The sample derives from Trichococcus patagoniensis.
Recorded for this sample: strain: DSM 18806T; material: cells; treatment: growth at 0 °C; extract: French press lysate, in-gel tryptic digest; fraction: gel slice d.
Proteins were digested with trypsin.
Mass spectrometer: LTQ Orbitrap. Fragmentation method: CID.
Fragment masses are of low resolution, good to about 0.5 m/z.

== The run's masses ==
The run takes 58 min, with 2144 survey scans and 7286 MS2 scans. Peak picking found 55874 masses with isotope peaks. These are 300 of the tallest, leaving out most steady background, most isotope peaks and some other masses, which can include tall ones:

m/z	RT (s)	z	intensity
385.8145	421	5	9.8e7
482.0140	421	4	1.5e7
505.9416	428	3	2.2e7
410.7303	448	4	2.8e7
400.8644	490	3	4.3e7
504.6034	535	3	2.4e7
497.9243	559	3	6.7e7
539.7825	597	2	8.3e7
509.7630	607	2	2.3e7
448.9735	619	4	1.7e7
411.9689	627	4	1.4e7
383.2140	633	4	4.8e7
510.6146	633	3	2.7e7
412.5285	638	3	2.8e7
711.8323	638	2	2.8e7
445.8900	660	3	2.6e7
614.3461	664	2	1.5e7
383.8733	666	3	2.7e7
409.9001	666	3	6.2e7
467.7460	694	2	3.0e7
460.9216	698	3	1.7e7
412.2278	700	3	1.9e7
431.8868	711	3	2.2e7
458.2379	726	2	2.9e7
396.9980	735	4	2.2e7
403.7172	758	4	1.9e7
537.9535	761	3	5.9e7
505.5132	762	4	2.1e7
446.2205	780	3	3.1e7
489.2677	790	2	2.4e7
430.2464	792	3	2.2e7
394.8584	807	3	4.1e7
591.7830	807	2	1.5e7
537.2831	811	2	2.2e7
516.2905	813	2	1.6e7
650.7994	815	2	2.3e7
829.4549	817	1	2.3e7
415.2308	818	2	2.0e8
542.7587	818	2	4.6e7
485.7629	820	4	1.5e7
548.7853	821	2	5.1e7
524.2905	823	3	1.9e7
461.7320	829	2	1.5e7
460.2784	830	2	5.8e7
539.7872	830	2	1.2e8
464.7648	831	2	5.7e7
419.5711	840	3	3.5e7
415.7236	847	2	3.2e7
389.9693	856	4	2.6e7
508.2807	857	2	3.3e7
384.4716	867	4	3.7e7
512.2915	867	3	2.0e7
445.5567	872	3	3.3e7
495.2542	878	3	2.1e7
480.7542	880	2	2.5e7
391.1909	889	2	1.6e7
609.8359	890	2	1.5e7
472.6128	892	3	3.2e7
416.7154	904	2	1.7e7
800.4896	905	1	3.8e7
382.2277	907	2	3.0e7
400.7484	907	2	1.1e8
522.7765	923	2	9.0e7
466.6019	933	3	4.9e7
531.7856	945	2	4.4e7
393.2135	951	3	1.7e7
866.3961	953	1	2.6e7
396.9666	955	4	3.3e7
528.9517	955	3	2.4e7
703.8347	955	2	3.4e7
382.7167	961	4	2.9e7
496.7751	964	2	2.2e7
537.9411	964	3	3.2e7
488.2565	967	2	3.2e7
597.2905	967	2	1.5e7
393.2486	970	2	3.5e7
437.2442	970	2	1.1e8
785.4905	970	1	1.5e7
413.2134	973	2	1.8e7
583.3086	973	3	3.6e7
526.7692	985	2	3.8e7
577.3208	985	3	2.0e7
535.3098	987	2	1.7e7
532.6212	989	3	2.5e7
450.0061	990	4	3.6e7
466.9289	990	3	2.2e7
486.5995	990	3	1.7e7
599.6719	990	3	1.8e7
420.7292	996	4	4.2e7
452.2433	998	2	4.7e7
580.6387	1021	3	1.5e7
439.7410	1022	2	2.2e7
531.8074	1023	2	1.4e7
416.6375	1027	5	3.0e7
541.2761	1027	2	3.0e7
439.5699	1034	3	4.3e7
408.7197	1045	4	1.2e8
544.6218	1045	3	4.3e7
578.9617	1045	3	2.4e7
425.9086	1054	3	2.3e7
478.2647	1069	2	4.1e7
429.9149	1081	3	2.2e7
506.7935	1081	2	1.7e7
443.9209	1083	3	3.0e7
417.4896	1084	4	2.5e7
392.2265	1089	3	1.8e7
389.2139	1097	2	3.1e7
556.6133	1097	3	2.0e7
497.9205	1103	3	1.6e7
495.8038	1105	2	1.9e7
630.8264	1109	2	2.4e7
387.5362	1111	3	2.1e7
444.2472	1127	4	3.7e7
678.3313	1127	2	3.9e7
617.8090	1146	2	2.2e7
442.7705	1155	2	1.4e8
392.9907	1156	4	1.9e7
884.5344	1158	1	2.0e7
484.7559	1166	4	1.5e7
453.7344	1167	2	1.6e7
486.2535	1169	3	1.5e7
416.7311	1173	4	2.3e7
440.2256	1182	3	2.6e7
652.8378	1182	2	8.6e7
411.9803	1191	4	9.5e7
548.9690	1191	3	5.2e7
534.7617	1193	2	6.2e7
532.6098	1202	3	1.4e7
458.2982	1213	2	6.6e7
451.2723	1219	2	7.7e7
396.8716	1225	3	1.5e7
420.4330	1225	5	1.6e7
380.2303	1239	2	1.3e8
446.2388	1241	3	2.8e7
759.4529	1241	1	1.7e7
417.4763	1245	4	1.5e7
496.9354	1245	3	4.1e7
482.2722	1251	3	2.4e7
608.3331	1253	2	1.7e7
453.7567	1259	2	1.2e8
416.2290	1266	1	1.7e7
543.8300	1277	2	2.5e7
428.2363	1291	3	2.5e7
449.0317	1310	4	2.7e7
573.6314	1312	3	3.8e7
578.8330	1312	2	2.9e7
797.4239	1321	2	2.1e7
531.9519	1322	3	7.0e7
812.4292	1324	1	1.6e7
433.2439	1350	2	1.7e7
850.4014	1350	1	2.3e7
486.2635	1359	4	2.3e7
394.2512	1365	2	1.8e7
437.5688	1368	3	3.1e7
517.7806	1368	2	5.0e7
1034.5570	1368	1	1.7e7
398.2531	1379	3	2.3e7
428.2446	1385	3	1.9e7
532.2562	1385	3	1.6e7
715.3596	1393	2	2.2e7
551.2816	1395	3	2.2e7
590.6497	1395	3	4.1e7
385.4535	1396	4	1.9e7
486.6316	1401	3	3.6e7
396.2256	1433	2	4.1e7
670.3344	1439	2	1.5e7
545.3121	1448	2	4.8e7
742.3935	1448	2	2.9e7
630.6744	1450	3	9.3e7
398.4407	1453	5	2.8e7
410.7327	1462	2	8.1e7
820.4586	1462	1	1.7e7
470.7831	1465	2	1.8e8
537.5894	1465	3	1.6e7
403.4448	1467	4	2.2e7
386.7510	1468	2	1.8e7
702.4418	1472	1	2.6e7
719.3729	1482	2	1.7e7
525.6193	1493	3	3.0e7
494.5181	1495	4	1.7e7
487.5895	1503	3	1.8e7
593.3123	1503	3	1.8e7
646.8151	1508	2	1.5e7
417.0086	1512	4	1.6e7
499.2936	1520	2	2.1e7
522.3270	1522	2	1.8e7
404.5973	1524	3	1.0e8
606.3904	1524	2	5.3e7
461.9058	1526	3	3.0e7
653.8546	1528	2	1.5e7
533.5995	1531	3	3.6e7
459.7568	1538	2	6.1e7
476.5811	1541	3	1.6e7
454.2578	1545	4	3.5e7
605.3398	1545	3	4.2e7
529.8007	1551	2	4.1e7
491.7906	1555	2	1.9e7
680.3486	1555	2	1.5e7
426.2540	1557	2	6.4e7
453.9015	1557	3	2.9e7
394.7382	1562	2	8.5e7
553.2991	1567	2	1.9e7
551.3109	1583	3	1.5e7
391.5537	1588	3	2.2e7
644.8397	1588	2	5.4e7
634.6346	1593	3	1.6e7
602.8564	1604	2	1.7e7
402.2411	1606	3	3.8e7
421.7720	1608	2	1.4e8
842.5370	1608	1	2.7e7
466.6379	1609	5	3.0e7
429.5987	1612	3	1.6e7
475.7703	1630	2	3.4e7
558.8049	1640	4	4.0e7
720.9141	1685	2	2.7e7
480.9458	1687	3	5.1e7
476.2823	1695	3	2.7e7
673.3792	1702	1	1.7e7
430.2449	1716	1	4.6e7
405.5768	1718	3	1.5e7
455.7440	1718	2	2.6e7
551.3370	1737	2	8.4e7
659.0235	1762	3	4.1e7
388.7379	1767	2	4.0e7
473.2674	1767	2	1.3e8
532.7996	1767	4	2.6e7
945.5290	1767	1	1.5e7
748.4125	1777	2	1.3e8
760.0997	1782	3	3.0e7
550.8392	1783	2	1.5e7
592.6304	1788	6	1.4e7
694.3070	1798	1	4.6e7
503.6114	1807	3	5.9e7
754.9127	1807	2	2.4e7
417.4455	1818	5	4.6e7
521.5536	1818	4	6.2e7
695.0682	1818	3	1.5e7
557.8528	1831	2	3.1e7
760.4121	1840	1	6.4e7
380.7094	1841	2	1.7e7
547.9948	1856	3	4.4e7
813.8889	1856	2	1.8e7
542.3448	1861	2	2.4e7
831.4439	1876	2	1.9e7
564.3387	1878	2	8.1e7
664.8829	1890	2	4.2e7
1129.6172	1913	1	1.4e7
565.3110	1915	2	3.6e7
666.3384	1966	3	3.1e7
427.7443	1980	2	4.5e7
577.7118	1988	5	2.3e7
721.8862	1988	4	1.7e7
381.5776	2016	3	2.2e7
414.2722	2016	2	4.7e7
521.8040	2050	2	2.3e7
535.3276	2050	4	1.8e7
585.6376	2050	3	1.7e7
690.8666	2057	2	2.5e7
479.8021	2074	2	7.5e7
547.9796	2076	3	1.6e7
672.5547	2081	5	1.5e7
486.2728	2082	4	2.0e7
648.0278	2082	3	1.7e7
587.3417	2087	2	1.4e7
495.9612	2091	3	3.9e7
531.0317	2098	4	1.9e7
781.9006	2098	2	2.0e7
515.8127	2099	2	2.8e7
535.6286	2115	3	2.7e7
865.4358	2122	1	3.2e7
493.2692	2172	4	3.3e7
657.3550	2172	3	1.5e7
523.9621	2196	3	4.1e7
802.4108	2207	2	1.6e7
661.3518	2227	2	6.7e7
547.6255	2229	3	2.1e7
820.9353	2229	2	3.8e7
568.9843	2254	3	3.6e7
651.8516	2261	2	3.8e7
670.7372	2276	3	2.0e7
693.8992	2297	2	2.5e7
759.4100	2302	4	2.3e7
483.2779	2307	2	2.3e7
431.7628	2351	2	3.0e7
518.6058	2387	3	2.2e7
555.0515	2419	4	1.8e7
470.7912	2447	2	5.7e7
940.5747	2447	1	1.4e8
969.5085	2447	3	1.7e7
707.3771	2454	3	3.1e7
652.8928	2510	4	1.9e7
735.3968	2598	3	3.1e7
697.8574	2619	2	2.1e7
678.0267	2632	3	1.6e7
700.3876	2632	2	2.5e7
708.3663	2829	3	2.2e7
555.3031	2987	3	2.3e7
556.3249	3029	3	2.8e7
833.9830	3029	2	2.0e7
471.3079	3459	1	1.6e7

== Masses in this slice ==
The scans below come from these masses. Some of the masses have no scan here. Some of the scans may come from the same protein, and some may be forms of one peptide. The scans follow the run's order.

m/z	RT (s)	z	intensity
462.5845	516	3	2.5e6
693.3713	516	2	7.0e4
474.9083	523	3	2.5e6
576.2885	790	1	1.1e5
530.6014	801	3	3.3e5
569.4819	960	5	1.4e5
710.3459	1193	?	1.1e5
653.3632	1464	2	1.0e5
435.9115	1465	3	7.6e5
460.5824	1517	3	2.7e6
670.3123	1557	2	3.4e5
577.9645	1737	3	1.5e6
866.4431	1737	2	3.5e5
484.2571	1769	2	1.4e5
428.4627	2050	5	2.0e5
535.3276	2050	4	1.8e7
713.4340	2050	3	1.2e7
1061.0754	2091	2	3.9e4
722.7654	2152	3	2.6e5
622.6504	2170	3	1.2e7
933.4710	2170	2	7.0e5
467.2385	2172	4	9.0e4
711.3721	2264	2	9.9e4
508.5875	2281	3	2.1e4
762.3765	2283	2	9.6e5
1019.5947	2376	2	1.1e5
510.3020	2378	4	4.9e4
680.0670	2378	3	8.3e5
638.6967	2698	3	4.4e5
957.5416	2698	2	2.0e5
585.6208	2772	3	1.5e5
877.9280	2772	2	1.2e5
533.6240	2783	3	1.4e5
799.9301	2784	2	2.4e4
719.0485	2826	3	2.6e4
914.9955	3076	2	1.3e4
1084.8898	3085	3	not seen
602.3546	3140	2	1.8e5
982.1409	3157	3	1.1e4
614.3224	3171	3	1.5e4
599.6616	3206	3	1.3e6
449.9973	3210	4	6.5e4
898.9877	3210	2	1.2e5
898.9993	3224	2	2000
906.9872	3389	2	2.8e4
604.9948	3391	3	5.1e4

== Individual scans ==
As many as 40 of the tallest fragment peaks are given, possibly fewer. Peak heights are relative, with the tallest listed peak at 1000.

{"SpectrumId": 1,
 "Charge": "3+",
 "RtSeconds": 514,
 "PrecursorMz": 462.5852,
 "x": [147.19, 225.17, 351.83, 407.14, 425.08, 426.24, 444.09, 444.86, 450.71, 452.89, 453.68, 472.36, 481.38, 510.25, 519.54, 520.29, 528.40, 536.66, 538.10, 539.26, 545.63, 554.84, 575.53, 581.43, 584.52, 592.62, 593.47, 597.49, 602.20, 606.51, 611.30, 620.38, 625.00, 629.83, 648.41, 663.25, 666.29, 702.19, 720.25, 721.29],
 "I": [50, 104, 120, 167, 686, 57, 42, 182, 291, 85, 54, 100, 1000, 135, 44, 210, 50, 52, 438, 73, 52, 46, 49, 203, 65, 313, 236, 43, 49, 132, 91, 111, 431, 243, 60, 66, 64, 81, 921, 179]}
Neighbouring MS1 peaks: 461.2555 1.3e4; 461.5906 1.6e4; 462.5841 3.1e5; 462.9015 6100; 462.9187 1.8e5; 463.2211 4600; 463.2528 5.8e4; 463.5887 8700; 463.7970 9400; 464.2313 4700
Fragment annotation: y1 at 147.19 | b2 at 225.17 | y8-H2O²⁺ at 351.83 | b4-H2O at 407.14 | b4 at 425.08 | b4 iso1 at 426.24 | y10-H2O²⁺ at 472.36 | y10²⁺ at 481.38 | a5 at 510.25 | b11²⁺ at 528.40 | y11-H2O²⁺ at 536.66 | b5 at 538.10 | b5 iso1 at 539.26 | y11²⁺ at 545.63 | y12²⁺ at 581.43 | b13-H2O²⁺ at 611.30 | b13²⁺ at 620.38 | y13²⁺ at 625.00 | y7 at 663.25 | b6 at 666.29 | y8 at 720.25 | y8 iso1 at 721.29
Likeliest peptide: HSAEIKGGTSSIAK
ID confidence: firm
Competing matches: none found

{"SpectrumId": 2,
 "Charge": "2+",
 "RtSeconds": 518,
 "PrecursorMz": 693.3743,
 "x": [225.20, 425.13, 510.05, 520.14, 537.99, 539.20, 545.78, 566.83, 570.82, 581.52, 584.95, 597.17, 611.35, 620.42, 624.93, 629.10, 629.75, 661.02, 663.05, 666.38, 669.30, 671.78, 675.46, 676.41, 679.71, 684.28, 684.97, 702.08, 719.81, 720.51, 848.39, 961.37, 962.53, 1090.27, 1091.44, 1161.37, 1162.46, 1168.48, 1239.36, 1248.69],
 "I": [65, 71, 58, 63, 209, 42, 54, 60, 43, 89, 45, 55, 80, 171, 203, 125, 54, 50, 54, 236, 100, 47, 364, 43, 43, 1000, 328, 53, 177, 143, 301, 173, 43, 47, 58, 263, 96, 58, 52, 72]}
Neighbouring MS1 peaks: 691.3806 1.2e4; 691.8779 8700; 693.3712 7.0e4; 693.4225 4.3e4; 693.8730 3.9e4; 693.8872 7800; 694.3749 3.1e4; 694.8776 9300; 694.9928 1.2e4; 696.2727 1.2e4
The same neutral mass as scan 1, at another charge and at about the same time. Shared peaks include scan 1's b4, b5, b6, b13²⁺, y8, y11²⁺, y12²⁺ and y13²⁺.
Fragment annotation: b2 at 225.20 | b4 at 425.13 | b5-H2O at 520.14 | b5 at 537.99 | y11²⁺ at 545.78 | y12²⁺ at 581.52 | b13²⁺ at 620.42 | y13²⁺ at 624.93 | b6 at 666.38 | precursor-H2O²⁺ at 684.28 | y8 at 720.51 | y9 at 848.39 | y10 at 961.37 | y10 iso1 at 962.53 | y12 at 1161.37 | y12 iso1 at 1162.46 | b12 at 1168.48 | y13 at 1248.69
Likeliest peptide: HSAEIKGGTSSIAK
ID confidence: firm
Competing matches: none found

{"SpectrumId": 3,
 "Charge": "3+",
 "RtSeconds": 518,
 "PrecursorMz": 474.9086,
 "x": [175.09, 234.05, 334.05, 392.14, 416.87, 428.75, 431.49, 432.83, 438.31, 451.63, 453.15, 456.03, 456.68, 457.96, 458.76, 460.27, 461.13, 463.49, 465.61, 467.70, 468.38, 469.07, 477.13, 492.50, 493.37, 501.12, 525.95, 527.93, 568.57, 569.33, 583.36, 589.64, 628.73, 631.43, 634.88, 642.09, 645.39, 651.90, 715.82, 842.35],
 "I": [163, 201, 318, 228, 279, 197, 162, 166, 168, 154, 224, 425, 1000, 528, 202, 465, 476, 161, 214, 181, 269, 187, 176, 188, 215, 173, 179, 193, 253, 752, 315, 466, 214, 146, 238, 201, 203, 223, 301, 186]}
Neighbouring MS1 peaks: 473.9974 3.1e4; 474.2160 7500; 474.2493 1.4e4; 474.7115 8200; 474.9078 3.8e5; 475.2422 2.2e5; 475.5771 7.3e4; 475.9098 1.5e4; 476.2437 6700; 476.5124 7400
Fragment annotation: none
Likeliest peptide: no confident match

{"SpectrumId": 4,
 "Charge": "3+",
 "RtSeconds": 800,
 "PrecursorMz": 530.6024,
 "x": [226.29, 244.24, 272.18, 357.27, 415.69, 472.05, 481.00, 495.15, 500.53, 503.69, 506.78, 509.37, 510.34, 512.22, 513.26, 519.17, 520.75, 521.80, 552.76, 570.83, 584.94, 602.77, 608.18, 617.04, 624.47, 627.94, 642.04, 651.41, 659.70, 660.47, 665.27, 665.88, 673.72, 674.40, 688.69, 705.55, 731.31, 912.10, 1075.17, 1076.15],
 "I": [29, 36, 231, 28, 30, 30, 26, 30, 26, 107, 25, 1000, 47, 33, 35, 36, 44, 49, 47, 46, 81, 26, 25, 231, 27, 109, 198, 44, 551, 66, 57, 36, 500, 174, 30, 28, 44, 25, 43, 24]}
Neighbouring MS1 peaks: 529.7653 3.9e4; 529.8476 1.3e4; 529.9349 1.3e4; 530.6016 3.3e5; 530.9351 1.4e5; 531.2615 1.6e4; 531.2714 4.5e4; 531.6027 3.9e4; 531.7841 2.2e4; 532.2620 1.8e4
Fragment annotation: none
Likeliest peptide: unidentified

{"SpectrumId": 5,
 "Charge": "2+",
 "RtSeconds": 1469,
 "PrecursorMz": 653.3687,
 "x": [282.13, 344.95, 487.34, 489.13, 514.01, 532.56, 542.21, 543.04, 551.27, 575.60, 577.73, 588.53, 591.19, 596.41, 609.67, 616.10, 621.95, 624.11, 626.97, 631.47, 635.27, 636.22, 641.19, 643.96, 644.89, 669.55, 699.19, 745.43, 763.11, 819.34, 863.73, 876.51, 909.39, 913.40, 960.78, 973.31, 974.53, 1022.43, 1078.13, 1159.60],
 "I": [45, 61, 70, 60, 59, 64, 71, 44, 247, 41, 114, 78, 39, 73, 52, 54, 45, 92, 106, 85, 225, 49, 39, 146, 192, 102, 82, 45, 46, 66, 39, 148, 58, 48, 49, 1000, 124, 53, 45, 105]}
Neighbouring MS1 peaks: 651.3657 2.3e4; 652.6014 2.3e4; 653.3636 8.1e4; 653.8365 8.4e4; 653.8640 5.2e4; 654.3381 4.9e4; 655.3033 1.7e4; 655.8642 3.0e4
Fragment annotation: y9²⁺ at 551.27 | y6-H2O at 745.43 | b7 at 819.34 | y7 at 876.51 | y8 at 973.31 | b10 at 1159.60
Likeliest peptide: FGKPIYLPNEK
ID confidence: firm
Competing matches: none found

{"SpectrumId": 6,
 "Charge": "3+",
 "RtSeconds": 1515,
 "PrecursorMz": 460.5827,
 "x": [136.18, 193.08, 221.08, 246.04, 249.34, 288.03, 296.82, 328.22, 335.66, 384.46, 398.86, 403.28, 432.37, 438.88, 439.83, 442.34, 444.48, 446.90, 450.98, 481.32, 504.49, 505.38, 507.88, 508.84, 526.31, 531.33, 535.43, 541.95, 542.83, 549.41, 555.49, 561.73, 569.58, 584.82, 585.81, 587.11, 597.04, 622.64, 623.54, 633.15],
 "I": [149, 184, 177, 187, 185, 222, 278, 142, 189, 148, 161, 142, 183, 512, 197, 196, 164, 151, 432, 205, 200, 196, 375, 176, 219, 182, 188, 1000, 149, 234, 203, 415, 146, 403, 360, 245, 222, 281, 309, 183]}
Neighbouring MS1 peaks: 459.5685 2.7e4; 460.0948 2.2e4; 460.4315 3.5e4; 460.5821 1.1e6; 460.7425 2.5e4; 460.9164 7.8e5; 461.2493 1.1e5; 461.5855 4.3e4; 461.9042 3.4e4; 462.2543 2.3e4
Fragment annotation: none
Likeliest peptide: no reliable match

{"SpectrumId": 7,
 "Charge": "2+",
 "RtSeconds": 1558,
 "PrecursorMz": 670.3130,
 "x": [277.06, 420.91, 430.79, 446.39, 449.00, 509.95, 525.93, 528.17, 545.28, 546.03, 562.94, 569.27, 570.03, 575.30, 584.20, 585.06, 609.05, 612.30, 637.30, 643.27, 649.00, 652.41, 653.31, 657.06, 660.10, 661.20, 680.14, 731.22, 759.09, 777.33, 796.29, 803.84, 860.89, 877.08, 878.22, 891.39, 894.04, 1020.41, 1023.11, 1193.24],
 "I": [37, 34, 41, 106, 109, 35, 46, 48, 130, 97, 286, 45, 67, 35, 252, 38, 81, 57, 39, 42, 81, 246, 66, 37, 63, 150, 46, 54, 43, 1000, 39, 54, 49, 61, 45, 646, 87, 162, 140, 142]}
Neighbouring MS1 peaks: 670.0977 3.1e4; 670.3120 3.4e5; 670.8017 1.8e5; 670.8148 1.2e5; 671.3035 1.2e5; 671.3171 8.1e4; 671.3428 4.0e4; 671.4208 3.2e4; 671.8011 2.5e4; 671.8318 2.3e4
Fragment annotation: a4 at 420.91 | y8²⁺ or y4 at 446.39 | b4 at 449.00 | b5-H2O at 545.28 | b5-NH3 at 546.03 | b5 at 562.94 | y10²⁺ at 584.20 | y5 at 609.05 | b6-NH3 at 643.27 | b6 at 660.10 | precursor-H2O²⁺ at 661.20 | y6 at 680.14 | b7 at 731.22 | y7 at 777.33 | b8-NH3 at 877.08 | y8 at 891.39 | b8 at 894.04 | y9 at 1020.41 | b9 at 1023.11 | b11 at 1193.24
Likeliest peptide: GDFENPAYEGLK
ID confidence: firm
Competing matches: none found

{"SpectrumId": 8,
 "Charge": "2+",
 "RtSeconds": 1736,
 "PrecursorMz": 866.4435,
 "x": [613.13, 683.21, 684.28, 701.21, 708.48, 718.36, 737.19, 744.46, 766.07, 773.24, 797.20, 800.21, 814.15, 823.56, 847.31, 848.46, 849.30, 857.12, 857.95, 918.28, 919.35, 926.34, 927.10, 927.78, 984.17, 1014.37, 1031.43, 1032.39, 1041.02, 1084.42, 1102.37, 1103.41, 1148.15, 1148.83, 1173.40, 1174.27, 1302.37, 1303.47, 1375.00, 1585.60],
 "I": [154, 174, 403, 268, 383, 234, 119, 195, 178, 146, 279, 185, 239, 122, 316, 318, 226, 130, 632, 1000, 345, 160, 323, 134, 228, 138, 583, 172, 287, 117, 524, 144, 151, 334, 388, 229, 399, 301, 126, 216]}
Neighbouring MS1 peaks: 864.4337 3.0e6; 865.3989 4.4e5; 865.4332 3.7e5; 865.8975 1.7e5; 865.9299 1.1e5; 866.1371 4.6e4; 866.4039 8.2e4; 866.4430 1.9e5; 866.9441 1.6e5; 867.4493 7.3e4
Fragment annotation: b6-NH3 at 613.13 | b7-H2O at 683.21 | b7 at 701.21 | y13²⁺ at 708.48 | y6 at 718.36 | y14²⁺ at 766.07 | b8-NH3 at 797.20 | b8 at 814.15 | y7 at 847.31 | precursor-H2O²⁺ at 857.12 | y8 at 918.28 | y8 iso1 at 919.35 | b10 at 1014.37 | y9 at 1031.43 | y9 iso1 at 1032.39 | y10-H2O at 1084.42 | y10 at 1102.37 | y10 iso1 at 1103.41 | y11 at 1173.40 | y11 iso1 at 1174.27 | y12 at 1302.37 | y12 iso1 at 1303.47 | b15 at 1585.60
Likeliest peptide: NSDIEAAIAEQSEKVK
ID confidence: firm
Competing matches: none found

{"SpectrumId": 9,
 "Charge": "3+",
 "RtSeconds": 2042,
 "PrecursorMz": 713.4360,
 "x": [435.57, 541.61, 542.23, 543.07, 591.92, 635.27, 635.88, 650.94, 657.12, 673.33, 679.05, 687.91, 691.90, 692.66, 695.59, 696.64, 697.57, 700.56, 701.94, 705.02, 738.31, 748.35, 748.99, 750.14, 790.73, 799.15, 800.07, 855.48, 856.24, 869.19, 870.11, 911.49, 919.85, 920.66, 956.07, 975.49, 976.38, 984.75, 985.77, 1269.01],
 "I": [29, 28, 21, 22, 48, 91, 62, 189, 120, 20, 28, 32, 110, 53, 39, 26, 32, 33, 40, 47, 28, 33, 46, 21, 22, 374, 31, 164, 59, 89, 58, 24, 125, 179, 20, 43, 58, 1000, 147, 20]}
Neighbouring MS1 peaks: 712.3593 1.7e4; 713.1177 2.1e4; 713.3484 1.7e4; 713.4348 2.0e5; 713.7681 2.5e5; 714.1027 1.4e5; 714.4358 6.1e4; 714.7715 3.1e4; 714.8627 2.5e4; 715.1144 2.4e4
Fragment annotation: b5 at 542.23 | y11²⁺ at 591.92 | b12²⁺ or y12²⁺ at 635.27 | y18-H2O³⁺ at 650.94 | y18³⁺ at 657.12 | y6 at 673.33 | y13²⁺ at 691.90 | b7-H2O at 738.31 | y15²⁺ at 799.15 | y16²⁺ at 855.48 | y17²⁺ at 919.85 | y18²⁺ at 984.75
Likeliest peptide: AVEELTLISGQKPVITLAKK
ID confidence: firm
Competing matches: none found

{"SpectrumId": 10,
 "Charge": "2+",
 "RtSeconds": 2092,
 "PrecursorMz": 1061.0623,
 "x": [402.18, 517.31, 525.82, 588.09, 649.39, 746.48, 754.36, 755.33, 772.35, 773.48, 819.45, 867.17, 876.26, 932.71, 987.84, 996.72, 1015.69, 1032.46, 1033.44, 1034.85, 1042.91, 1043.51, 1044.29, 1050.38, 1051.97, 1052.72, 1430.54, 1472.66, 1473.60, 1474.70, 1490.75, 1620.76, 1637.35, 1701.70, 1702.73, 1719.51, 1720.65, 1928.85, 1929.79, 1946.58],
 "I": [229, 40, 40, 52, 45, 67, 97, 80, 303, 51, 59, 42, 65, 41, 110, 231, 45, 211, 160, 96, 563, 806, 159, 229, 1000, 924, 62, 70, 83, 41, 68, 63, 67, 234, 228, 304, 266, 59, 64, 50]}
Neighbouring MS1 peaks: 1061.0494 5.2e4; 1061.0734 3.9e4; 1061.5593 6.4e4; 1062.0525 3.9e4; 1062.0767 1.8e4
Fragment annotation: y3 at 402.18 | y4 at 517.31 | y8²⁺ at 525.82 | y6-H2O at 754.36 | y6 at 772.35 | y6 iso1 at 773.48 | y13²⁺ at 819.45 | y14²⁺ at 876.26 | y15²⁺ at 932.71 | y16-H2O²⁺ or y16-NH3²⁺ at 987.84 | y16²⁺ at 996.72 | y8-H2O at 1032.46 | y8-H2O iso1 at 1033.44 | y8 at 1050.38 | precursor-H2O²⁺ at 1051.97 | precursor-NH3²⁺ at 1052.72 | y12-H2O at 1472.66 | y12-NH3 at 1473.60 | y12-NH3 iso1 at 1474.70 | y12 at 1490.75 | y13-NH3 at 1620.76 | b14-H2O at 1701.70 | b14 at 1719.51 | b14 iso1 at 1720.65 | b16-H2O at 1928.85
Likeliest peptide: EQLIFPEVDYDRVDKVR
ID confidence: firm
Competing matches: none found

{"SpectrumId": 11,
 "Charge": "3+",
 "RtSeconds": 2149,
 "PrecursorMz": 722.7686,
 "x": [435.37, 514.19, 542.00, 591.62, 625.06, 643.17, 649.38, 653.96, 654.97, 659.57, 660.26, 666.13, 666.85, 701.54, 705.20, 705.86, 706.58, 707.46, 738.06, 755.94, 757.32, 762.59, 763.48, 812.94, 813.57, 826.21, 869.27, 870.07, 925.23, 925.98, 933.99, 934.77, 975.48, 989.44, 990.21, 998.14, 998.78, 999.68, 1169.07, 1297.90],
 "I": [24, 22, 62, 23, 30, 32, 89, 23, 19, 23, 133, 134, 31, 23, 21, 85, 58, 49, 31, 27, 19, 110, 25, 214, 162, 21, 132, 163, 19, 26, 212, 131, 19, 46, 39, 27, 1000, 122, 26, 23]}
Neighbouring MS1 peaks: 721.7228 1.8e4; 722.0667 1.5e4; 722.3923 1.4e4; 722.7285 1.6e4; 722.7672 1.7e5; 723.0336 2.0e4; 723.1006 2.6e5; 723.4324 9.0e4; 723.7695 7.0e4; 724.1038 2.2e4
Fragment annotation: b5 at 542.00 | y11²⁺ at 591.62 | b6-H2O at 625.06 | b6 at 643.17 | y12²⁺ or b12²⁺ at 649.38 | y18³⁺ at 666.13 | y13²⁺ at 705.86 | y14²⁺ at 762.59 | y15²⁺ at 812.94 | b8 or y8 at 869.27 | y17²⁺ at 933.99 | y18-H2O²⁺ at 989.44 | y18²⁺ at 998.78
Likeliest peptide: AVEELTLIS(+27.99)GQKPVITLAKK
ID confidence: speculative
Competing matches: AVEELTLISGQKPVIT(+27.99)LAKK - speculative
Positional isomers that this scan does not fully resolve.

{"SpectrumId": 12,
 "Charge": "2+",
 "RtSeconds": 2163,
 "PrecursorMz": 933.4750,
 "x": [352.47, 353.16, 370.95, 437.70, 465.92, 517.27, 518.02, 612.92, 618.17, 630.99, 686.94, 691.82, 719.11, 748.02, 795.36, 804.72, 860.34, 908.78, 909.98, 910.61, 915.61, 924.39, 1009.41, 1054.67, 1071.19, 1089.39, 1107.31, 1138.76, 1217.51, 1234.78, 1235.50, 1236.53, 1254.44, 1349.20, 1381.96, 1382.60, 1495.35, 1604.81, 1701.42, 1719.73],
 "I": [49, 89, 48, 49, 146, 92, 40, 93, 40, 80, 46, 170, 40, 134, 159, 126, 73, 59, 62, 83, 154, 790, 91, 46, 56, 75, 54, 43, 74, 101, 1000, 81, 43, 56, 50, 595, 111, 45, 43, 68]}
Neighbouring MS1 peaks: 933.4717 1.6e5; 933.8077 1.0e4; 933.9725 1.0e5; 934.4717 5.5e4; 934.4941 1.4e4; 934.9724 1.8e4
Relative to scan 10, this peptide measures about 255.17 Da lighter. Moved by the same mass, divided by the ion's charge: that scan's y6 to 517.27 (y4 here), y8 to 795.36 (y6 here), y12 to 1235.50 (y10 here), y13²⁺ to 691.82 (y11²⁺ here), y15²⁺ to 804.72 (y13²⁺ here).
Fragment annotation: b3-H2O at 353.16 | b3 at 370.95 | y4 at 517.27 | y10²⁺ at 618.17 | b5 at 630.99 | y11²⁺ at 691.82 | y6 at 795.36 | y13²⁺ at 804.72 | y7 at 910.61 | precursor-H2O²⁺ at 924.39 | y8 at 1009.41 | b10 at 1234.78 | y10 at 1235.50 | y10 iso1 at 1236.53 | y11 at 1382.60 | b13 at 1604.81
Likeliest peptide: EQLIFPEVDYDRVDK
ID confidence: firm
Competing matches: none found

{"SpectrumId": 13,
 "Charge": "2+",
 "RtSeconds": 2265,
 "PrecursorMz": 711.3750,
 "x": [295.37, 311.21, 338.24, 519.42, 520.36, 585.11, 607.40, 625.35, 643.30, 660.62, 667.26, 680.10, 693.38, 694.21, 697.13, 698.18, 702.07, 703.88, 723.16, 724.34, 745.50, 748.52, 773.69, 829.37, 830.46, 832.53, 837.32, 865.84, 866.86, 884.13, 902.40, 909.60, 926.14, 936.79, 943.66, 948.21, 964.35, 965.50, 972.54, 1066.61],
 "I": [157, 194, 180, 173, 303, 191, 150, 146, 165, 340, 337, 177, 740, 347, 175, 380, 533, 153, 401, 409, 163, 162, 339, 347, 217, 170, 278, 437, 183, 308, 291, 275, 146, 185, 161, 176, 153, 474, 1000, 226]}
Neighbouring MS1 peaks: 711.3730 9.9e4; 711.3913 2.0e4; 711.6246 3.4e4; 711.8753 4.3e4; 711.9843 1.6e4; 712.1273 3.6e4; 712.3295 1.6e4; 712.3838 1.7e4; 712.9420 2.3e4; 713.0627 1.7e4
Fragment annotation: b3-H2O at 338.24 | y4 at 520.36 | b5 at 585.11 | y5 at 667.26 | b6 at 698.18 | precursor-H2O²⁺ at 702.07 | y6 at 724.34 | y7 at 837.32 | b8 at 902.40 | y8 at 965.50 | y9 at 1066.61
Likeliest peptide: ELLTQLGM(+15.99)PFQ(+0.98)K
ID confidence: good
Competing matches: none found

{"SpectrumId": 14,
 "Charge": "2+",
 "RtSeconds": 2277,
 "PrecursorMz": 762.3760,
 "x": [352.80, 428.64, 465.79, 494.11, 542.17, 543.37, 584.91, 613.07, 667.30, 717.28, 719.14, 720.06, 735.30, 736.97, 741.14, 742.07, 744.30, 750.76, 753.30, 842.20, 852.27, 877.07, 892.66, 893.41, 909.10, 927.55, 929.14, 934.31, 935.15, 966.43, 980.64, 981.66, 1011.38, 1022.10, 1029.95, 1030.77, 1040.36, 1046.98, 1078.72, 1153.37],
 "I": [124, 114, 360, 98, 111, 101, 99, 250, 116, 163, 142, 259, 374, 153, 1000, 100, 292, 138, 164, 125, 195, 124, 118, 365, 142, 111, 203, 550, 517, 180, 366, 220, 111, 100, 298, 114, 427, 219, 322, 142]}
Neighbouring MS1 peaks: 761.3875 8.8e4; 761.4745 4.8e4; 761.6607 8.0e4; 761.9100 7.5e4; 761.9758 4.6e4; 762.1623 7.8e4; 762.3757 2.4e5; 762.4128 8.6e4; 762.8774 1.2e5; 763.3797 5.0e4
Against scan 12, this peptide measures about 342.20 Da lighter. Shifted by that mass: scan 12's y8 to 667.30 (y5 here), y10 to 893.41 (y7 here), y11 to 1040.36 (y8 here).
Fragment annotation: b5-H2O at 613.07 | y5 at 667.30 | precursor-H2O²⁺ at 753.30 | y7 at 893.41 | y8 at 1040.36 | y9 at 1153.37
Likeliest peptide: EQLIFPEVDYDR
ID confidence: good
Competing matches: none found

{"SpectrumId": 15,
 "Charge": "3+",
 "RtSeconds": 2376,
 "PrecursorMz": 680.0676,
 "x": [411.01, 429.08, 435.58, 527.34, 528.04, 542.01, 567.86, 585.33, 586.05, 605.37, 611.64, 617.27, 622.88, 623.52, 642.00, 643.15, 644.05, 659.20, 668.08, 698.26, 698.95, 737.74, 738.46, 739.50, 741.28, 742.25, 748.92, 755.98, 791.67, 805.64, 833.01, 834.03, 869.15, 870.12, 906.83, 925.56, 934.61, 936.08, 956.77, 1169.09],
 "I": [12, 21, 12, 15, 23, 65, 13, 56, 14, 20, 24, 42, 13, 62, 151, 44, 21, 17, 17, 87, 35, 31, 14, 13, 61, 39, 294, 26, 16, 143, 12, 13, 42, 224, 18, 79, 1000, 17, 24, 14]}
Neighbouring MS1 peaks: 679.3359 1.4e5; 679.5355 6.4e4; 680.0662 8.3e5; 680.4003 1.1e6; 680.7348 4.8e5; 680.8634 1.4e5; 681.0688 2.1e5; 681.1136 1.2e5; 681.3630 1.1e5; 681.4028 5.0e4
Against scan 9, the neutral mass is about 100.11 Da lighter. Shared peaks include scan 9's b5. Shifted by that mass, divided by the ion's charge: scan 9's y13²⁺ to 642.00 (y12²⁺ here), y15²⁺ to 748.92 (y14²⁺ here), y16²⁺ to 805.64 (y15²⁺ here), y17²⁺ to 870.12 (y16²⁺ here), y18²⁺ to 934.61 (y17²⁺ here).
Fragment annotation: b4 at 429.08 | b5 at 542.01 | y12²⁺ at 642.00 | y13²⁺ at 698.26 | y7 at 741.28 | y14²⁺ at 748.92 | b7 at 755.98 | y15²⁺ at 805.64 | y16²⁺ at 870.12 | y17²⁺ at 934.61
Likeliest peptide: AVEELTLIS(+27.99)GQKPVITLAK
ID confidence: good
Competing matches: none found

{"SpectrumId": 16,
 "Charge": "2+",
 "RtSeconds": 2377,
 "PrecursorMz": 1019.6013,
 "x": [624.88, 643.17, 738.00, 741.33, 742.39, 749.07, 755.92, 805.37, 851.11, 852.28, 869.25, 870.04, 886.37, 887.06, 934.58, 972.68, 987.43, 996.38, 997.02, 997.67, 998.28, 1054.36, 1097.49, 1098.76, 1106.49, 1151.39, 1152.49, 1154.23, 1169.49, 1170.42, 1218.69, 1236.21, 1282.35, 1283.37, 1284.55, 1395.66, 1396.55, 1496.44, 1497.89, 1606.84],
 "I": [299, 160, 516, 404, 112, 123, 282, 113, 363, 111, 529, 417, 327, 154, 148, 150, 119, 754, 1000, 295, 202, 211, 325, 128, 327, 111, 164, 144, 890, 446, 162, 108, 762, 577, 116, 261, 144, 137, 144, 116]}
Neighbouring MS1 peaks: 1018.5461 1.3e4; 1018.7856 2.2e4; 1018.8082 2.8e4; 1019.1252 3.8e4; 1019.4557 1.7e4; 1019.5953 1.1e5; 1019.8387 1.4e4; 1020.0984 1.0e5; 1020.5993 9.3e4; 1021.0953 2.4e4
Same neutral mass as scan 15, at another charge and at about the same time. Recurring here: that scan's y7, y14²⁺, y15²⁺ and y17²⁺.
Fragment annotation: b6 at 643.17 | y7 at 741.33 | y7 iso1 at 742.39 | y14²⁺ at 749.07 | y15²⁺ at 805.37 | b8 or y8 at 869.25 | y17²⁺ at 934.58 | y9 at 997.67 | y10 at 1054.36 | b11-H2O at 1151.39 | b11-NH3 or y11-NH3 at 1152.49 | y11 at 1169.49 | y11 iso1 at 1170.42 | y12 at 1282.35 | y12 iso1 at 1283.37 | y13 at 1395.66 | y13 iso1 at 1396.55 | b15 at 1606.84
Likeliest peptide: AVEELTLIS(+27.99)GQKPVITLAK
ID confidence: good
Competing matches: none found

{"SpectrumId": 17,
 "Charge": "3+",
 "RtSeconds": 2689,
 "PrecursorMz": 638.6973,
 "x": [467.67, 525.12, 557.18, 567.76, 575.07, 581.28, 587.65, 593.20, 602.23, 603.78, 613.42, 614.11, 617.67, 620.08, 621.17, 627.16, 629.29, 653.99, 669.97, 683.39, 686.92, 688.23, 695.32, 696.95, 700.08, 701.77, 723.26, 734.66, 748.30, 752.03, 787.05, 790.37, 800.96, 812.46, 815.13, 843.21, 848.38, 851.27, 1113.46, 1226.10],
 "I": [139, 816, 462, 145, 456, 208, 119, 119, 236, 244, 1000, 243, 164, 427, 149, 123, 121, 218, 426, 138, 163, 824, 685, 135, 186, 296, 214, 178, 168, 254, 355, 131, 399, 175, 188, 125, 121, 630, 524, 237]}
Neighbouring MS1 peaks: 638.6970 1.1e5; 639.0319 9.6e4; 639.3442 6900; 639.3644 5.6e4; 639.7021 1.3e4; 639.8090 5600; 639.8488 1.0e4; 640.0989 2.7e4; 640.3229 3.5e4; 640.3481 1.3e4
Fragment annotation: b5 at 525.12 | b10²⁺ at 557.18 | y5 at 575.07 | b11²⁺ at 613.42 | b12²⁺ at 669.97 | y6 at 688.23 | y12²⁺ at 695.32 | b7 at 723.26 | b13²⁺ at 734.66 | y13²⁺ at 752.03 | y14²⁺ at 787.05 | y15²⁺ at 851.27 | b10 at 1113.46
Likeliest peptide: IVQALPTINYLIENNAK
ID confidence: firm
Competing matches: none found

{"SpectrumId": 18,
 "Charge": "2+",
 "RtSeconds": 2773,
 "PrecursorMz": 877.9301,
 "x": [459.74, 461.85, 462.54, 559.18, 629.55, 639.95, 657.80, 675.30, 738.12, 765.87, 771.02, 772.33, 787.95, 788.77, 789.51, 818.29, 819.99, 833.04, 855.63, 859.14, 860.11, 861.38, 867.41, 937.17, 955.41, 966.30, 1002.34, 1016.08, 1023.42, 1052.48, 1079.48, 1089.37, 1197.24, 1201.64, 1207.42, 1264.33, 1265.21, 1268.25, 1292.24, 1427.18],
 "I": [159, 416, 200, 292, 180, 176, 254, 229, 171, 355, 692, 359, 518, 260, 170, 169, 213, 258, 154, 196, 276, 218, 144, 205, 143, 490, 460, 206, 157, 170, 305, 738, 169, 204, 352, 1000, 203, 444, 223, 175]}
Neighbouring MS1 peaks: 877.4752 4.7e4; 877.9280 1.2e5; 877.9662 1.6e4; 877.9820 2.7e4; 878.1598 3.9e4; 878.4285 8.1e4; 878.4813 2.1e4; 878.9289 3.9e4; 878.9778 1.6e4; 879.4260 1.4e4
Fragment annotation: y7 at 818.29 | b9 at 937.17 | y9 at 1002.34 | y10 at 1089.37 | b11 at 1197.24 | b12 at 1268.25
Likeliest peptide: GYDC(+57.02)AVSAIEMANLLK
ID confidence: good
Competing matches: none found

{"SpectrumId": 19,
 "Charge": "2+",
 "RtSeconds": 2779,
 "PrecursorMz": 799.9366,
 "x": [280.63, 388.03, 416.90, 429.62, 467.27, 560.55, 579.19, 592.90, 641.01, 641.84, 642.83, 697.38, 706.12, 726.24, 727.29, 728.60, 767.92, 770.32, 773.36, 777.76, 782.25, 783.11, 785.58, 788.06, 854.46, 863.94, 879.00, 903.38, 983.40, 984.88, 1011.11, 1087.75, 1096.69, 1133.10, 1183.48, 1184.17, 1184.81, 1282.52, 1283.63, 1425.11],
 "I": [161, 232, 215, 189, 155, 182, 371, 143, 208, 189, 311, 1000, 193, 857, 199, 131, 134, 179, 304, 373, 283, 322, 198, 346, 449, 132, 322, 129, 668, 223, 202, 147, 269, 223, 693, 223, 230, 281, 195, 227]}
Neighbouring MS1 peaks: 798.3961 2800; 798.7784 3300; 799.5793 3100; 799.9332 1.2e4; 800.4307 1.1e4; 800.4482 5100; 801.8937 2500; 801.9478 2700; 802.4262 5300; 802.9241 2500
Fragment annotation: a4 at 388.03 | y5 at 579.19 | y12²⁺ at 706.12 | y6 at 726.24 | y7 at 854.46 | y8 at 983.40 | y9 at 1096.69 | y10 at 1183.48 | y11 at 1282.52 | y11 iso1 at 1283.63
Likeliest peptide: TSQVSLEKFLSGFR
ID confidence: firm
Competing matches: none found

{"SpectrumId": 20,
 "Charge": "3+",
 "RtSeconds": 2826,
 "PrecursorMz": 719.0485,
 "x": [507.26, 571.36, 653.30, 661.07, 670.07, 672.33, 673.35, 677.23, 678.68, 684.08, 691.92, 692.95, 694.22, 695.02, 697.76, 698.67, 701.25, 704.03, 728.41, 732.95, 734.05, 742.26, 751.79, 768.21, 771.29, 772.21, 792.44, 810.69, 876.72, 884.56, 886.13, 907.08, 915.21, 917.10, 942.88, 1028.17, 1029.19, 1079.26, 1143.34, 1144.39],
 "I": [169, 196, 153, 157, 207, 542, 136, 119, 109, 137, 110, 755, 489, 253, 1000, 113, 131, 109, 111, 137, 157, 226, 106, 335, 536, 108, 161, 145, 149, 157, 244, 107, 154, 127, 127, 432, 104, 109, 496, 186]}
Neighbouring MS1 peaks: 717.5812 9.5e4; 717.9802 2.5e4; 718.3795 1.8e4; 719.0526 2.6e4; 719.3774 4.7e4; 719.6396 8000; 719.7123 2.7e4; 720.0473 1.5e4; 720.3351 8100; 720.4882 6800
Fragment annotation: y9²⁺ at 507.26 | y5 at 571.36 | b5 at 653.30 | y6 at 672.33 | y6 iso1 at 673.35 | b11²⁺ at 692.95 | y12²⁺ at 694.22 | b12²⁺ at 742.26 | y13²⁺ at 751.79 | b6 at 768.21 | y7 at 771.29 | y7 iso1 at 772.21 | y8 at 884.56 | b15²⁺ at 886.13 | y15²⁺ at 907.08 | b7 at 915.21 | b16²⁺ at 942.88 | b8 at 1028.17 | b8 iso1 at 1029.19 | b9 at 1143.34 | b9 iso1 at 1144.39
Likeliest peptide: GERM(+15.99)YDFLDKLVTVSLPR
ID confidence: firm
Competing matches: none found

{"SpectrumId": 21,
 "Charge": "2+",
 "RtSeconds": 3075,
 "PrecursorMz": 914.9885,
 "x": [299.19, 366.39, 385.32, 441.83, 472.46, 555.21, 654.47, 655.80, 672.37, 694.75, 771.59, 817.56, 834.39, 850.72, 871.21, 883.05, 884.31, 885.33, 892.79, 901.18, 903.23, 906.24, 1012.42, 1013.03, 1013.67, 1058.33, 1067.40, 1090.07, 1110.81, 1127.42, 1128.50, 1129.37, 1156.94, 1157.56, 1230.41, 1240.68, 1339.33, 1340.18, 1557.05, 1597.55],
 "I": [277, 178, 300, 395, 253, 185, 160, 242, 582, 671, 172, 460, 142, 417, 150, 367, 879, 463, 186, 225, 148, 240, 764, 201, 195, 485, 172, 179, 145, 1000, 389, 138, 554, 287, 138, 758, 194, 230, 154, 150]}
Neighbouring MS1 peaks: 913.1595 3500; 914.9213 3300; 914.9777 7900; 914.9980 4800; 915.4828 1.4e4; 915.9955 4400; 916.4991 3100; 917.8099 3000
Against scan 20, this peptide measures about 326.16 Da lighter. Shared peaks include that scan's y6, y7 and y8. Moved by the same mass: that scan's b6 to 441.83 (b3 here).
Fragment annotation: a2 at 299.19 | y3 at 385.32 | b3 at 441.83 | y4 at 472.46 | y6-H2O at 654.47 | y6 at 672.37 | y12²⁺ at 694.75 | y7 at 771.59 | y8 at 884.31 | y8 iso1 at 885.33 | precursor-H2O²⁺ at 906.24 | y9 at 1012.42 | b8 at 1058.33 | y10 at 1127.42 | y10 iso1 at 1128.50 | b9 at 1157.56 | y11 at 1240.68
Likeliest peptide: M(+31.99)YDFLDKLVTVSLPR
ID confidence: good
Competing matches: none found

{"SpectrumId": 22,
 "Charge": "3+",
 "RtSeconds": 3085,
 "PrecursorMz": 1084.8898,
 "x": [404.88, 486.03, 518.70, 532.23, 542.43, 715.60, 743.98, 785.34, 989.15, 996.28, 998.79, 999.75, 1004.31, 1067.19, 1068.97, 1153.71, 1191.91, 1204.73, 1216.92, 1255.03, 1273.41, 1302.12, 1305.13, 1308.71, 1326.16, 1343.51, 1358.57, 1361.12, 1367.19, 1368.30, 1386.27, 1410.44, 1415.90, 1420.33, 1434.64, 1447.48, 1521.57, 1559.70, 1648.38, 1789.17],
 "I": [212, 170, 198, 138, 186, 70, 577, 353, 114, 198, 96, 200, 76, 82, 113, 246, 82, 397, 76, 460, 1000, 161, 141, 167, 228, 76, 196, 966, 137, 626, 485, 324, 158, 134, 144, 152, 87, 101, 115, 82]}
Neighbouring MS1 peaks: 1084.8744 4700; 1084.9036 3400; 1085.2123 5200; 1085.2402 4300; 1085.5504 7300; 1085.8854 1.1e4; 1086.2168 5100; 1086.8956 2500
Fragment annotation: b5 at 532.23 | y21²⁺ at 1204.73 | b22²⁺ at 1216.92 | y22²⁺ at 1255.03 | b23²⁺ at 1273.41 | b24²⁺ at 1302.12 | y23²⁺ at 1305.13 | b25-H2O²⁺ at 1358.57 | y24²⁺ at 1361.12 | y25²⁺ at 1410.44
Likeliest peptide: GM(+15.99)DIVIVTTANTDEESRELLTQLGMPFQK
ID confidence: good
Competing matches: none found

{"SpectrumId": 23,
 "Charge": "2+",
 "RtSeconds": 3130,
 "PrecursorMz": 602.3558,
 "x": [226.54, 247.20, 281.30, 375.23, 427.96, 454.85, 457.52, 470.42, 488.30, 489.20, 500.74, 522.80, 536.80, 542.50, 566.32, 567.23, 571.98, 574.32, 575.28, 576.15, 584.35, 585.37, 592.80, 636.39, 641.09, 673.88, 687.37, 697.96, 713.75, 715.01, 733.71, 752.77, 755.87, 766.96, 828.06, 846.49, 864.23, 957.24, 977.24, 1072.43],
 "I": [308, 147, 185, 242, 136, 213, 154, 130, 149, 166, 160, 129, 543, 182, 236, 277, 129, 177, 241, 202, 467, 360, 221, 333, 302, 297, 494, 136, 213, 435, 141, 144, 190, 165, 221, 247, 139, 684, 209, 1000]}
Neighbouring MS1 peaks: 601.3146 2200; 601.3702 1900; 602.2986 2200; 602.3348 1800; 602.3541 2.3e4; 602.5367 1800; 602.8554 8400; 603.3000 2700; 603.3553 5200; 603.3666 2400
Fragment annotation: y6²⁺ or y3 at 375.23 | b4 at 454.85 | y4 or y8²⁺ at 489.20 | b9²⁺ or y9-H2O²⁺ at 536.80 | y5 at 636.39 | b6 at 715.01 | y7 at 864.23 | b8 at 957.24 | y8 at 977.24 | b9 at 1072.43
Likeliest peptide: LLLDIFNKDL
ID confidence: firm
Competing matches: none found

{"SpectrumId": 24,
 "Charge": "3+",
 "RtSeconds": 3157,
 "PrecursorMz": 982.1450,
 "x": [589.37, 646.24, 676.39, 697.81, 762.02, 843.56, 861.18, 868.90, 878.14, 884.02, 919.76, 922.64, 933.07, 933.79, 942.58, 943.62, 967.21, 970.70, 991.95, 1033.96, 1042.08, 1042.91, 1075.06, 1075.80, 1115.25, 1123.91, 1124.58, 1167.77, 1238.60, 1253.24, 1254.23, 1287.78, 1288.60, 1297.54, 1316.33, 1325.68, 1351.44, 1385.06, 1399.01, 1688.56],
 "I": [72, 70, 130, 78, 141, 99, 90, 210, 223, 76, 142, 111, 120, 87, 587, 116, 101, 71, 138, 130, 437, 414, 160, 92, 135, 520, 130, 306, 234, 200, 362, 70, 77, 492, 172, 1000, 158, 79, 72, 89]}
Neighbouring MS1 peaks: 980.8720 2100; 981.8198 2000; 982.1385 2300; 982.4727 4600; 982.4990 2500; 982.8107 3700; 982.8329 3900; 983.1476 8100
Fragment annotation: y5 at 589.37 | y11²⁺ at 676.39 | b15²⁺ at 762.02 | b8 at 861.18 | y16²⁺ at 868.90 | y25³⁺ at 884.02 | y17²⁺ at 942.58 | y18²⁺ at 991.95 | y9 at 1075.80 | y20-H2O²⁺ at 1115.25 | y20²⁺ at 1123.91 | y21²⁺ at 1167.77 | y10 at 1238.60 | y24²⁺ at 1297.54 | y25²⁺ at 1325.68 | y11 at 1351.44 | y26²⁺ at 1399.01
Likeliest peptide: FFGSGDSYTVFGDAAAIYPFLEENKAK
ID confidence: firm
Competing matches: none found

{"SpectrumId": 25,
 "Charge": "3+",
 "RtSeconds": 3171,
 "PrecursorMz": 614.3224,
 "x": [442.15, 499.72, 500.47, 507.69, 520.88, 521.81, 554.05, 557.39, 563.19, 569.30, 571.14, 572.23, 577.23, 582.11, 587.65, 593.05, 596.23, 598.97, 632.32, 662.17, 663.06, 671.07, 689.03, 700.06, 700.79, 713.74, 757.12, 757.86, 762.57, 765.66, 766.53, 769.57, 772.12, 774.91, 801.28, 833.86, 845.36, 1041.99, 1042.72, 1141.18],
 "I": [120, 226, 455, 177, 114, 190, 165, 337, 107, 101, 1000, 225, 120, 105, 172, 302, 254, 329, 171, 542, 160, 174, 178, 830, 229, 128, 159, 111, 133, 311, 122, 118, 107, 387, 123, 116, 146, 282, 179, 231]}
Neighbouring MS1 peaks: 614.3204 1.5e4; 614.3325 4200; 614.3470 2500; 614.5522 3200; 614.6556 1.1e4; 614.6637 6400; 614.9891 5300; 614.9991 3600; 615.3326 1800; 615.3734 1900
Fragment annotation: y4 at 500.47 | y9²⁺ at 520.88 | b8²⁺ at 521.81 | b9²⁺ at 571.14 | y5 at 598.97 | y13²⁺ at 765.66 | b6 at 801.28 | b14²⁺ at 833.86
Likeliest peptide: M(+15.99)YDFLDKLVTVS(+27.99)LPR
ID confidence: good
Competing matches: none found

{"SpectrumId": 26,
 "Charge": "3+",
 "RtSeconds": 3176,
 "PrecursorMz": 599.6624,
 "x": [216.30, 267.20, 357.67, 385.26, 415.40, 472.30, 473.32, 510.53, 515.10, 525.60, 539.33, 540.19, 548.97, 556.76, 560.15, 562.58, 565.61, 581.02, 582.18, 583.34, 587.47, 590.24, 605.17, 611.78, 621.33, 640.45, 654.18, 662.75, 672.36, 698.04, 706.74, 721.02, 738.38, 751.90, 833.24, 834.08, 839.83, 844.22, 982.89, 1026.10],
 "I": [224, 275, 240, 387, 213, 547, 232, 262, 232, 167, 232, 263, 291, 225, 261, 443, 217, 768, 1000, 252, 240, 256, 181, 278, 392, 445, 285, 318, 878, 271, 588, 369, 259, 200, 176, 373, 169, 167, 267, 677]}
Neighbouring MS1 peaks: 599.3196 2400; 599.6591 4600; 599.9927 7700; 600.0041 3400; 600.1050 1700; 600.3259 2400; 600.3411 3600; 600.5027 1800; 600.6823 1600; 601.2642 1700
Compared with scan 21, the neutral mass is about 32.00 Da lighter. Recurring here: that scan's y3, y4 and y6.
Fragment annotation: a2 at 267.20 | y3 at 385.26 | y4 at 472.30 | y4 iso1 at 473.32 | y11²⁺ at 621.33 | y6 at 672.36 | b12-H2O²⁺ at 698.04 | b12²⁺ at 706.74 | y13²⁺ at 751.90
Likeliest peptide: MYDFLDKLVTVSLPR
ID confidence: firm
Competing matches: none found

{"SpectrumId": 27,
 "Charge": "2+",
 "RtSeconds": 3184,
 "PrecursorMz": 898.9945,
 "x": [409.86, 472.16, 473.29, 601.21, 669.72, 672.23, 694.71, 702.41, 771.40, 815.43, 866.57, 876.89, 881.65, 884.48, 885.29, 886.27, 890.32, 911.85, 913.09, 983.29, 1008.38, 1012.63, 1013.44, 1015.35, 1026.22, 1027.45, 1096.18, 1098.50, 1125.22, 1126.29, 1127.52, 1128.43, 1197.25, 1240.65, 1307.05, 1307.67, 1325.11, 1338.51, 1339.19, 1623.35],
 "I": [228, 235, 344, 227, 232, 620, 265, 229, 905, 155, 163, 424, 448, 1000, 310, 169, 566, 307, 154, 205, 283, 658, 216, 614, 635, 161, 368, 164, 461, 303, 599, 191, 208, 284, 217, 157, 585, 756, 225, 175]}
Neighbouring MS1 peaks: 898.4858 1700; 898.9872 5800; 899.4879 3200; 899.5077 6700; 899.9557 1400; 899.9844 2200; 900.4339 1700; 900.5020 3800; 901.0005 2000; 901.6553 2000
Against scan 21, the neutral mass is about 31.99 Da lighter. The peaks in common include that scan's y4, y6, y7, y8, y9, y10, y11 and y12²⁺. Shifted by that mass: that scan's b3 to 409.86, b8 to 1026.22, b9 to 1125.22.
Fragment annotation: b3 at 409.86 | y4 at 472.16 | y6 at 672.23 | y12²⁺ at 694.71 | y7 at 771.40 | y8 at 884.48 | y8 iso1 at 885.29 | precursor-H2O²⁺ at 890.32 | b8-H2O at 1008.38 | y9 at 1012.63 | y9 iso1 at 1013.44 | b8 at 1026.22 | b9 at 1125.22 | b9 iso1 at 1126.29 | y10 at 1127.52 | y10 iso1 at 1128.43 | y11 at 1240.65 | b11-H2O at 1307.67
Likeliest peptide: MYDFLDKLVTVSLPR
ID confidence: firm
Competing matches: none found

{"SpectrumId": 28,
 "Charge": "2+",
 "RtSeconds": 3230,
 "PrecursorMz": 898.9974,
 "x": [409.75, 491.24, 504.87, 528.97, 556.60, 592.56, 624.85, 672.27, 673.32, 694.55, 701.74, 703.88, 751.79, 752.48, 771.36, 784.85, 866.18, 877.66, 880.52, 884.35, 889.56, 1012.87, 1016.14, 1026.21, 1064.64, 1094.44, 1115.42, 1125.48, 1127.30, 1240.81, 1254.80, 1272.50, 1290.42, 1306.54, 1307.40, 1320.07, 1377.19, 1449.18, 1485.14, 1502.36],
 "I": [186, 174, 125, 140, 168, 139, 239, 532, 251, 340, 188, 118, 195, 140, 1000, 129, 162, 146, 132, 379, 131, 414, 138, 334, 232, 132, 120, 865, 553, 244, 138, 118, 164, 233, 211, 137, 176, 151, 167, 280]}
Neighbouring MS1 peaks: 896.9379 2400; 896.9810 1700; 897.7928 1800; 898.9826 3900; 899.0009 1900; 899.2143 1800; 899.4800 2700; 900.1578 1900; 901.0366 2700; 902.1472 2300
Same precursor as scan 27. Shared peaks include that scan's b9, y6, y7, y8, y9, y10, y11 and y12²⁺.
Fragment annotation: b3 at 409.75 | a4 at 528.97 | y6 at 672.27 | y6 iso1 at 673.32 | y12²⁺ at 694.55 | y13²⁺ at 751.79 | y7 at 771.36 | y8 at 884.35 | y9 at 1012.87 | b8 at 1026.21 | b9 at 1125.48 | y10 at 1127.30 | y11 at 1240.81
Likeliest peptide: MYDFLDKLVTVSLPR
ID confidence: good
Competing matches: none found

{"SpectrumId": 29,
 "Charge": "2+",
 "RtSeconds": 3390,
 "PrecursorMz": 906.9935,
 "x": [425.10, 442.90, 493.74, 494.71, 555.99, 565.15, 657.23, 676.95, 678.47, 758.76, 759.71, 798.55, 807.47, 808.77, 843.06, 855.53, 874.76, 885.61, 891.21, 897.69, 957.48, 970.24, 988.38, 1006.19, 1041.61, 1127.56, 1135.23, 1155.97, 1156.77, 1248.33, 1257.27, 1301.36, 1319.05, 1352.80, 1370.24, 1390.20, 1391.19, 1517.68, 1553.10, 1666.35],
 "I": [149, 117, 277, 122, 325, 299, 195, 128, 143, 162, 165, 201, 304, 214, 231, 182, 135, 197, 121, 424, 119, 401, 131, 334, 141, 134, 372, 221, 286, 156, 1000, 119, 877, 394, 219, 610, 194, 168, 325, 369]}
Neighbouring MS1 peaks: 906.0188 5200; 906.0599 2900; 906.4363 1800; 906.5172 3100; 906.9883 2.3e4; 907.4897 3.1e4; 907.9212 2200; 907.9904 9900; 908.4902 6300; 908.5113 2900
Fragment annotation: b4-H2O at 425.10 | b4 at 442.90 | b5 at 555.99 | y5 at 565.15 | b6 at 657.23 | y14²⁺ at 798.55 | y7 at 807.47 | b8 at 843.06 | precursor-H2O²⁺ at 897.69 | y8 at 970.24 | b9-H2O at 988.38 | b9 at 1006.19 | b10 at 1135.23 | b11 at 1248.33 | y11 at 1257.27 | b12-H2O at 1301.36 | y12 at 1370.24
Likeliest peptide: SELLLTDAYEIAAYIK
ID confidence: firm
Competing matches: none found

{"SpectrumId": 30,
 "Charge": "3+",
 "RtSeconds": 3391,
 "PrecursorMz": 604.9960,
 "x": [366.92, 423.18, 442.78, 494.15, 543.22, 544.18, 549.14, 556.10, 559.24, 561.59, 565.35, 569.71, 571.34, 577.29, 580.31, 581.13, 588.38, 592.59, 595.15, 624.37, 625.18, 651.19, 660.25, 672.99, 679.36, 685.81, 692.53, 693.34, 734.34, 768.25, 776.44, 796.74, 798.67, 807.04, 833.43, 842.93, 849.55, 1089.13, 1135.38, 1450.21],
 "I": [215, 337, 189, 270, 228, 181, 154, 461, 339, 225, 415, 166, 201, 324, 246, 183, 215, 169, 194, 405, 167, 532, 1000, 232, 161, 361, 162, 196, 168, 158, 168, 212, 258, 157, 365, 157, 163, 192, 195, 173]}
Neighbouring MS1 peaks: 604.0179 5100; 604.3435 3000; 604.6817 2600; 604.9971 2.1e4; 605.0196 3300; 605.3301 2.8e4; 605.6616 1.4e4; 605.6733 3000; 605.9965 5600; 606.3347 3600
The same neutral mass as scan 29, at another charge and at about the same time. The peaks in common include scan 29's b5, b10, y5 and y14²⁺.
Fragment annotation: y3 at 423.18 | y4 at 494.15 | b5 at 556.10 | b10-H2O²⁺ at 559.24 | y5 at 565.35 | y10-H2O²⁺ at 569.71 | b11²⁺ at 624.37 | b12-H2O²⁺ at 651.19 | b12²⁺ or y6-H2O at 660.25 | y12²⁺ at 685.81 | b14-H2O²⁺ at 768.25 | y14²⁺ at 798.67 | b10 at 1135.38
Likeliest peptide: SELLLTDAYEIAAYIK
ID confidence: firm
Competing matches: none found

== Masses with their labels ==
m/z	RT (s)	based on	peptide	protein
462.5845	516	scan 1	HSAEIKGGTSSIAK	1-acyl-sn-glycerol-3-phosphate acyltransferase (A0A2T5IKB8)
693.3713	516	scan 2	HSAEIKGGTSSIAK	1-acyl-sn-glycerol-3-phosphate acyltransferase (A0A2T5IKB8)
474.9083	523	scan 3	unknown	-
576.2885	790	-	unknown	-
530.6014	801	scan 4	unknown	-
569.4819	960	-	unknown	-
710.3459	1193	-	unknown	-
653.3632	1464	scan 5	FGKPIYLPNEK	1-acyl-sn-glycerol-3-phosphate acyltransferase (A0A2T5IKB8)
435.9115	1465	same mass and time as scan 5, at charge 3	FGKPIYLPNEK	1-acyl-sn-glycerol-3-phosphate acyltransferase (A0A2T5IKB8)
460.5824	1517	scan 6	unknown	-
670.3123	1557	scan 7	GDFENPAYEGLK	dapH
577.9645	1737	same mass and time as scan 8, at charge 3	NSDIEAAIAEQSEKVK	Phosphate-specific transport system accessory protein PhoU (A0A2T5IMH4)
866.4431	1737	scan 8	NSDIEAAIAEQSEKVK	Phosphate-specific transport system accessory protein PhoU (A0A2T5IMH4)
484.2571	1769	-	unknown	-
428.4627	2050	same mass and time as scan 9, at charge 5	AVEELTLISGQKPVITLAKK	rplE
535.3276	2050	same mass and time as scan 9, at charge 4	AVEELTLISGQKPVITLAKK	rplE
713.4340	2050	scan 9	AVEELTLISGQKPVITLAKK	rplE
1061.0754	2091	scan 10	EQLIFPEVDYDRVDKVR	rplE
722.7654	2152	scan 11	AVEELTLIS(+27.99)GQKPVITLAKK (only a guess)	rplE, if the peptide is right
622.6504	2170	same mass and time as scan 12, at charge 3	EQLIFPEVDYDRVDK	rplE
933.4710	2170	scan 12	EQLIFPEVDYDRVDK	rplE
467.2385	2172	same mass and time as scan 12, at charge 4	EQLIFPEVDYDRVDK	rplE
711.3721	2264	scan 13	ELLTQLGM(+15.99)PFQ(+0.98)K	rplE
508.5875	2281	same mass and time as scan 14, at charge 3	EQLIFPEVDYDR	rplE
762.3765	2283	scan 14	EQLIFPEVDYDR	rplE
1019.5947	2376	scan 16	AVEELTLIS(+27.99)GQKPVITLAK	rplE
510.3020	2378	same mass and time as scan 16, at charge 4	AVEELTLIS(+27.99)GQKPVITLAK	rplE
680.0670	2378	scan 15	AVEELTLIS(+27.99)GQKPVITLAK	rplE
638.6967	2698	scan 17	IVQALPTINYLIENNAK	pgk
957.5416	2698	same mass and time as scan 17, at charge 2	IVQALPTINYLIENNAK	pgk
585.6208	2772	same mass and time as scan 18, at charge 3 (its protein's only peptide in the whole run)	GYDC(+57.02)AVSAIEMANLLK	ribH (rests on one peptide)
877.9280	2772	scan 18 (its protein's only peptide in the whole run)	GYDC(+57.02)AVSAIEMANLLK	ribH (rests on one peptide)
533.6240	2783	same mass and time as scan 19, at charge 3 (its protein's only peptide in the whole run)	TSQVSLEKFLSGFR	DegV family protein with EDD domain (A0A2T5IJW6) (rests on one peptide)
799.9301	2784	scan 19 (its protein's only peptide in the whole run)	TSQVSLEKFLSGFR	DegV family protein with EDD domain (A0A2T5IJW6) (rests on one peptide)
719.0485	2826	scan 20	GERM(+15.99)YDFLDKLVTVSLPR	rplE
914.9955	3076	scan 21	M(+31.99)YDFLDKLVTVSLPR	rplE
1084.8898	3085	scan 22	GM(+15.99)DIVIVTTANTDEESRELLTQLGMPFQK	rplE
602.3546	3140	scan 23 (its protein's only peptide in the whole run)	LLLDIFNKDL	CBS domain protein (A0A2T5IMZ3) (rests on one peptide)
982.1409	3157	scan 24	FFGSGDSYTVFGDAAAIYPFLEENKAK	dapH
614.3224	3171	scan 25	M(+15.99)YDFLDKLVTVS(+27.99)LPR	rplE
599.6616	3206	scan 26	MYDFLDKLVTVSLPR	rplE
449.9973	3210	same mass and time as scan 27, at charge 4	MYDFLDKLVTVSLPR	rplE
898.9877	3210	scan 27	MYDFLDKLVTVSLPR	rplE
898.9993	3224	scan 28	MYDFLDKLVTVSLPR	rplE
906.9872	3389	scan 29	SELLLTDAYEIAAYIK	dapH
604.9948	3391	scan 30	SELLLTDAYEIAAYIK	dapH

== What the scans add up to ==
- Scans 1, 2 and 5: 2 peptides of 1-acyl-sn-glycerol-3-phosphate acyltransferase (C8U37_10917, A0A2T5IKB8). These scans cover residues 118-131 and 161-171 of its 205 residues.
- Scans 7, 24, 29 and 30: 3 peptides of 2,3,4,5-tetrahydropyridine-2,6-dicarboxylate N-acetyltransferase (dapH, A0A2T5I8U8). These scans cover residues 2-17 and 31-69 of its 237 residues.
- Scans 9, 10, 12, 13, 14, 15, 16, 20, 21, 22, 25, 26, 27 and 28: 9 peptides of Large ribosomal subunit protein uL5 (rplE, A0A2T5IP92). These scans cover residues 53-72, 93-110 and 134-179 of its 179 residues. Scan 11 may belong here too.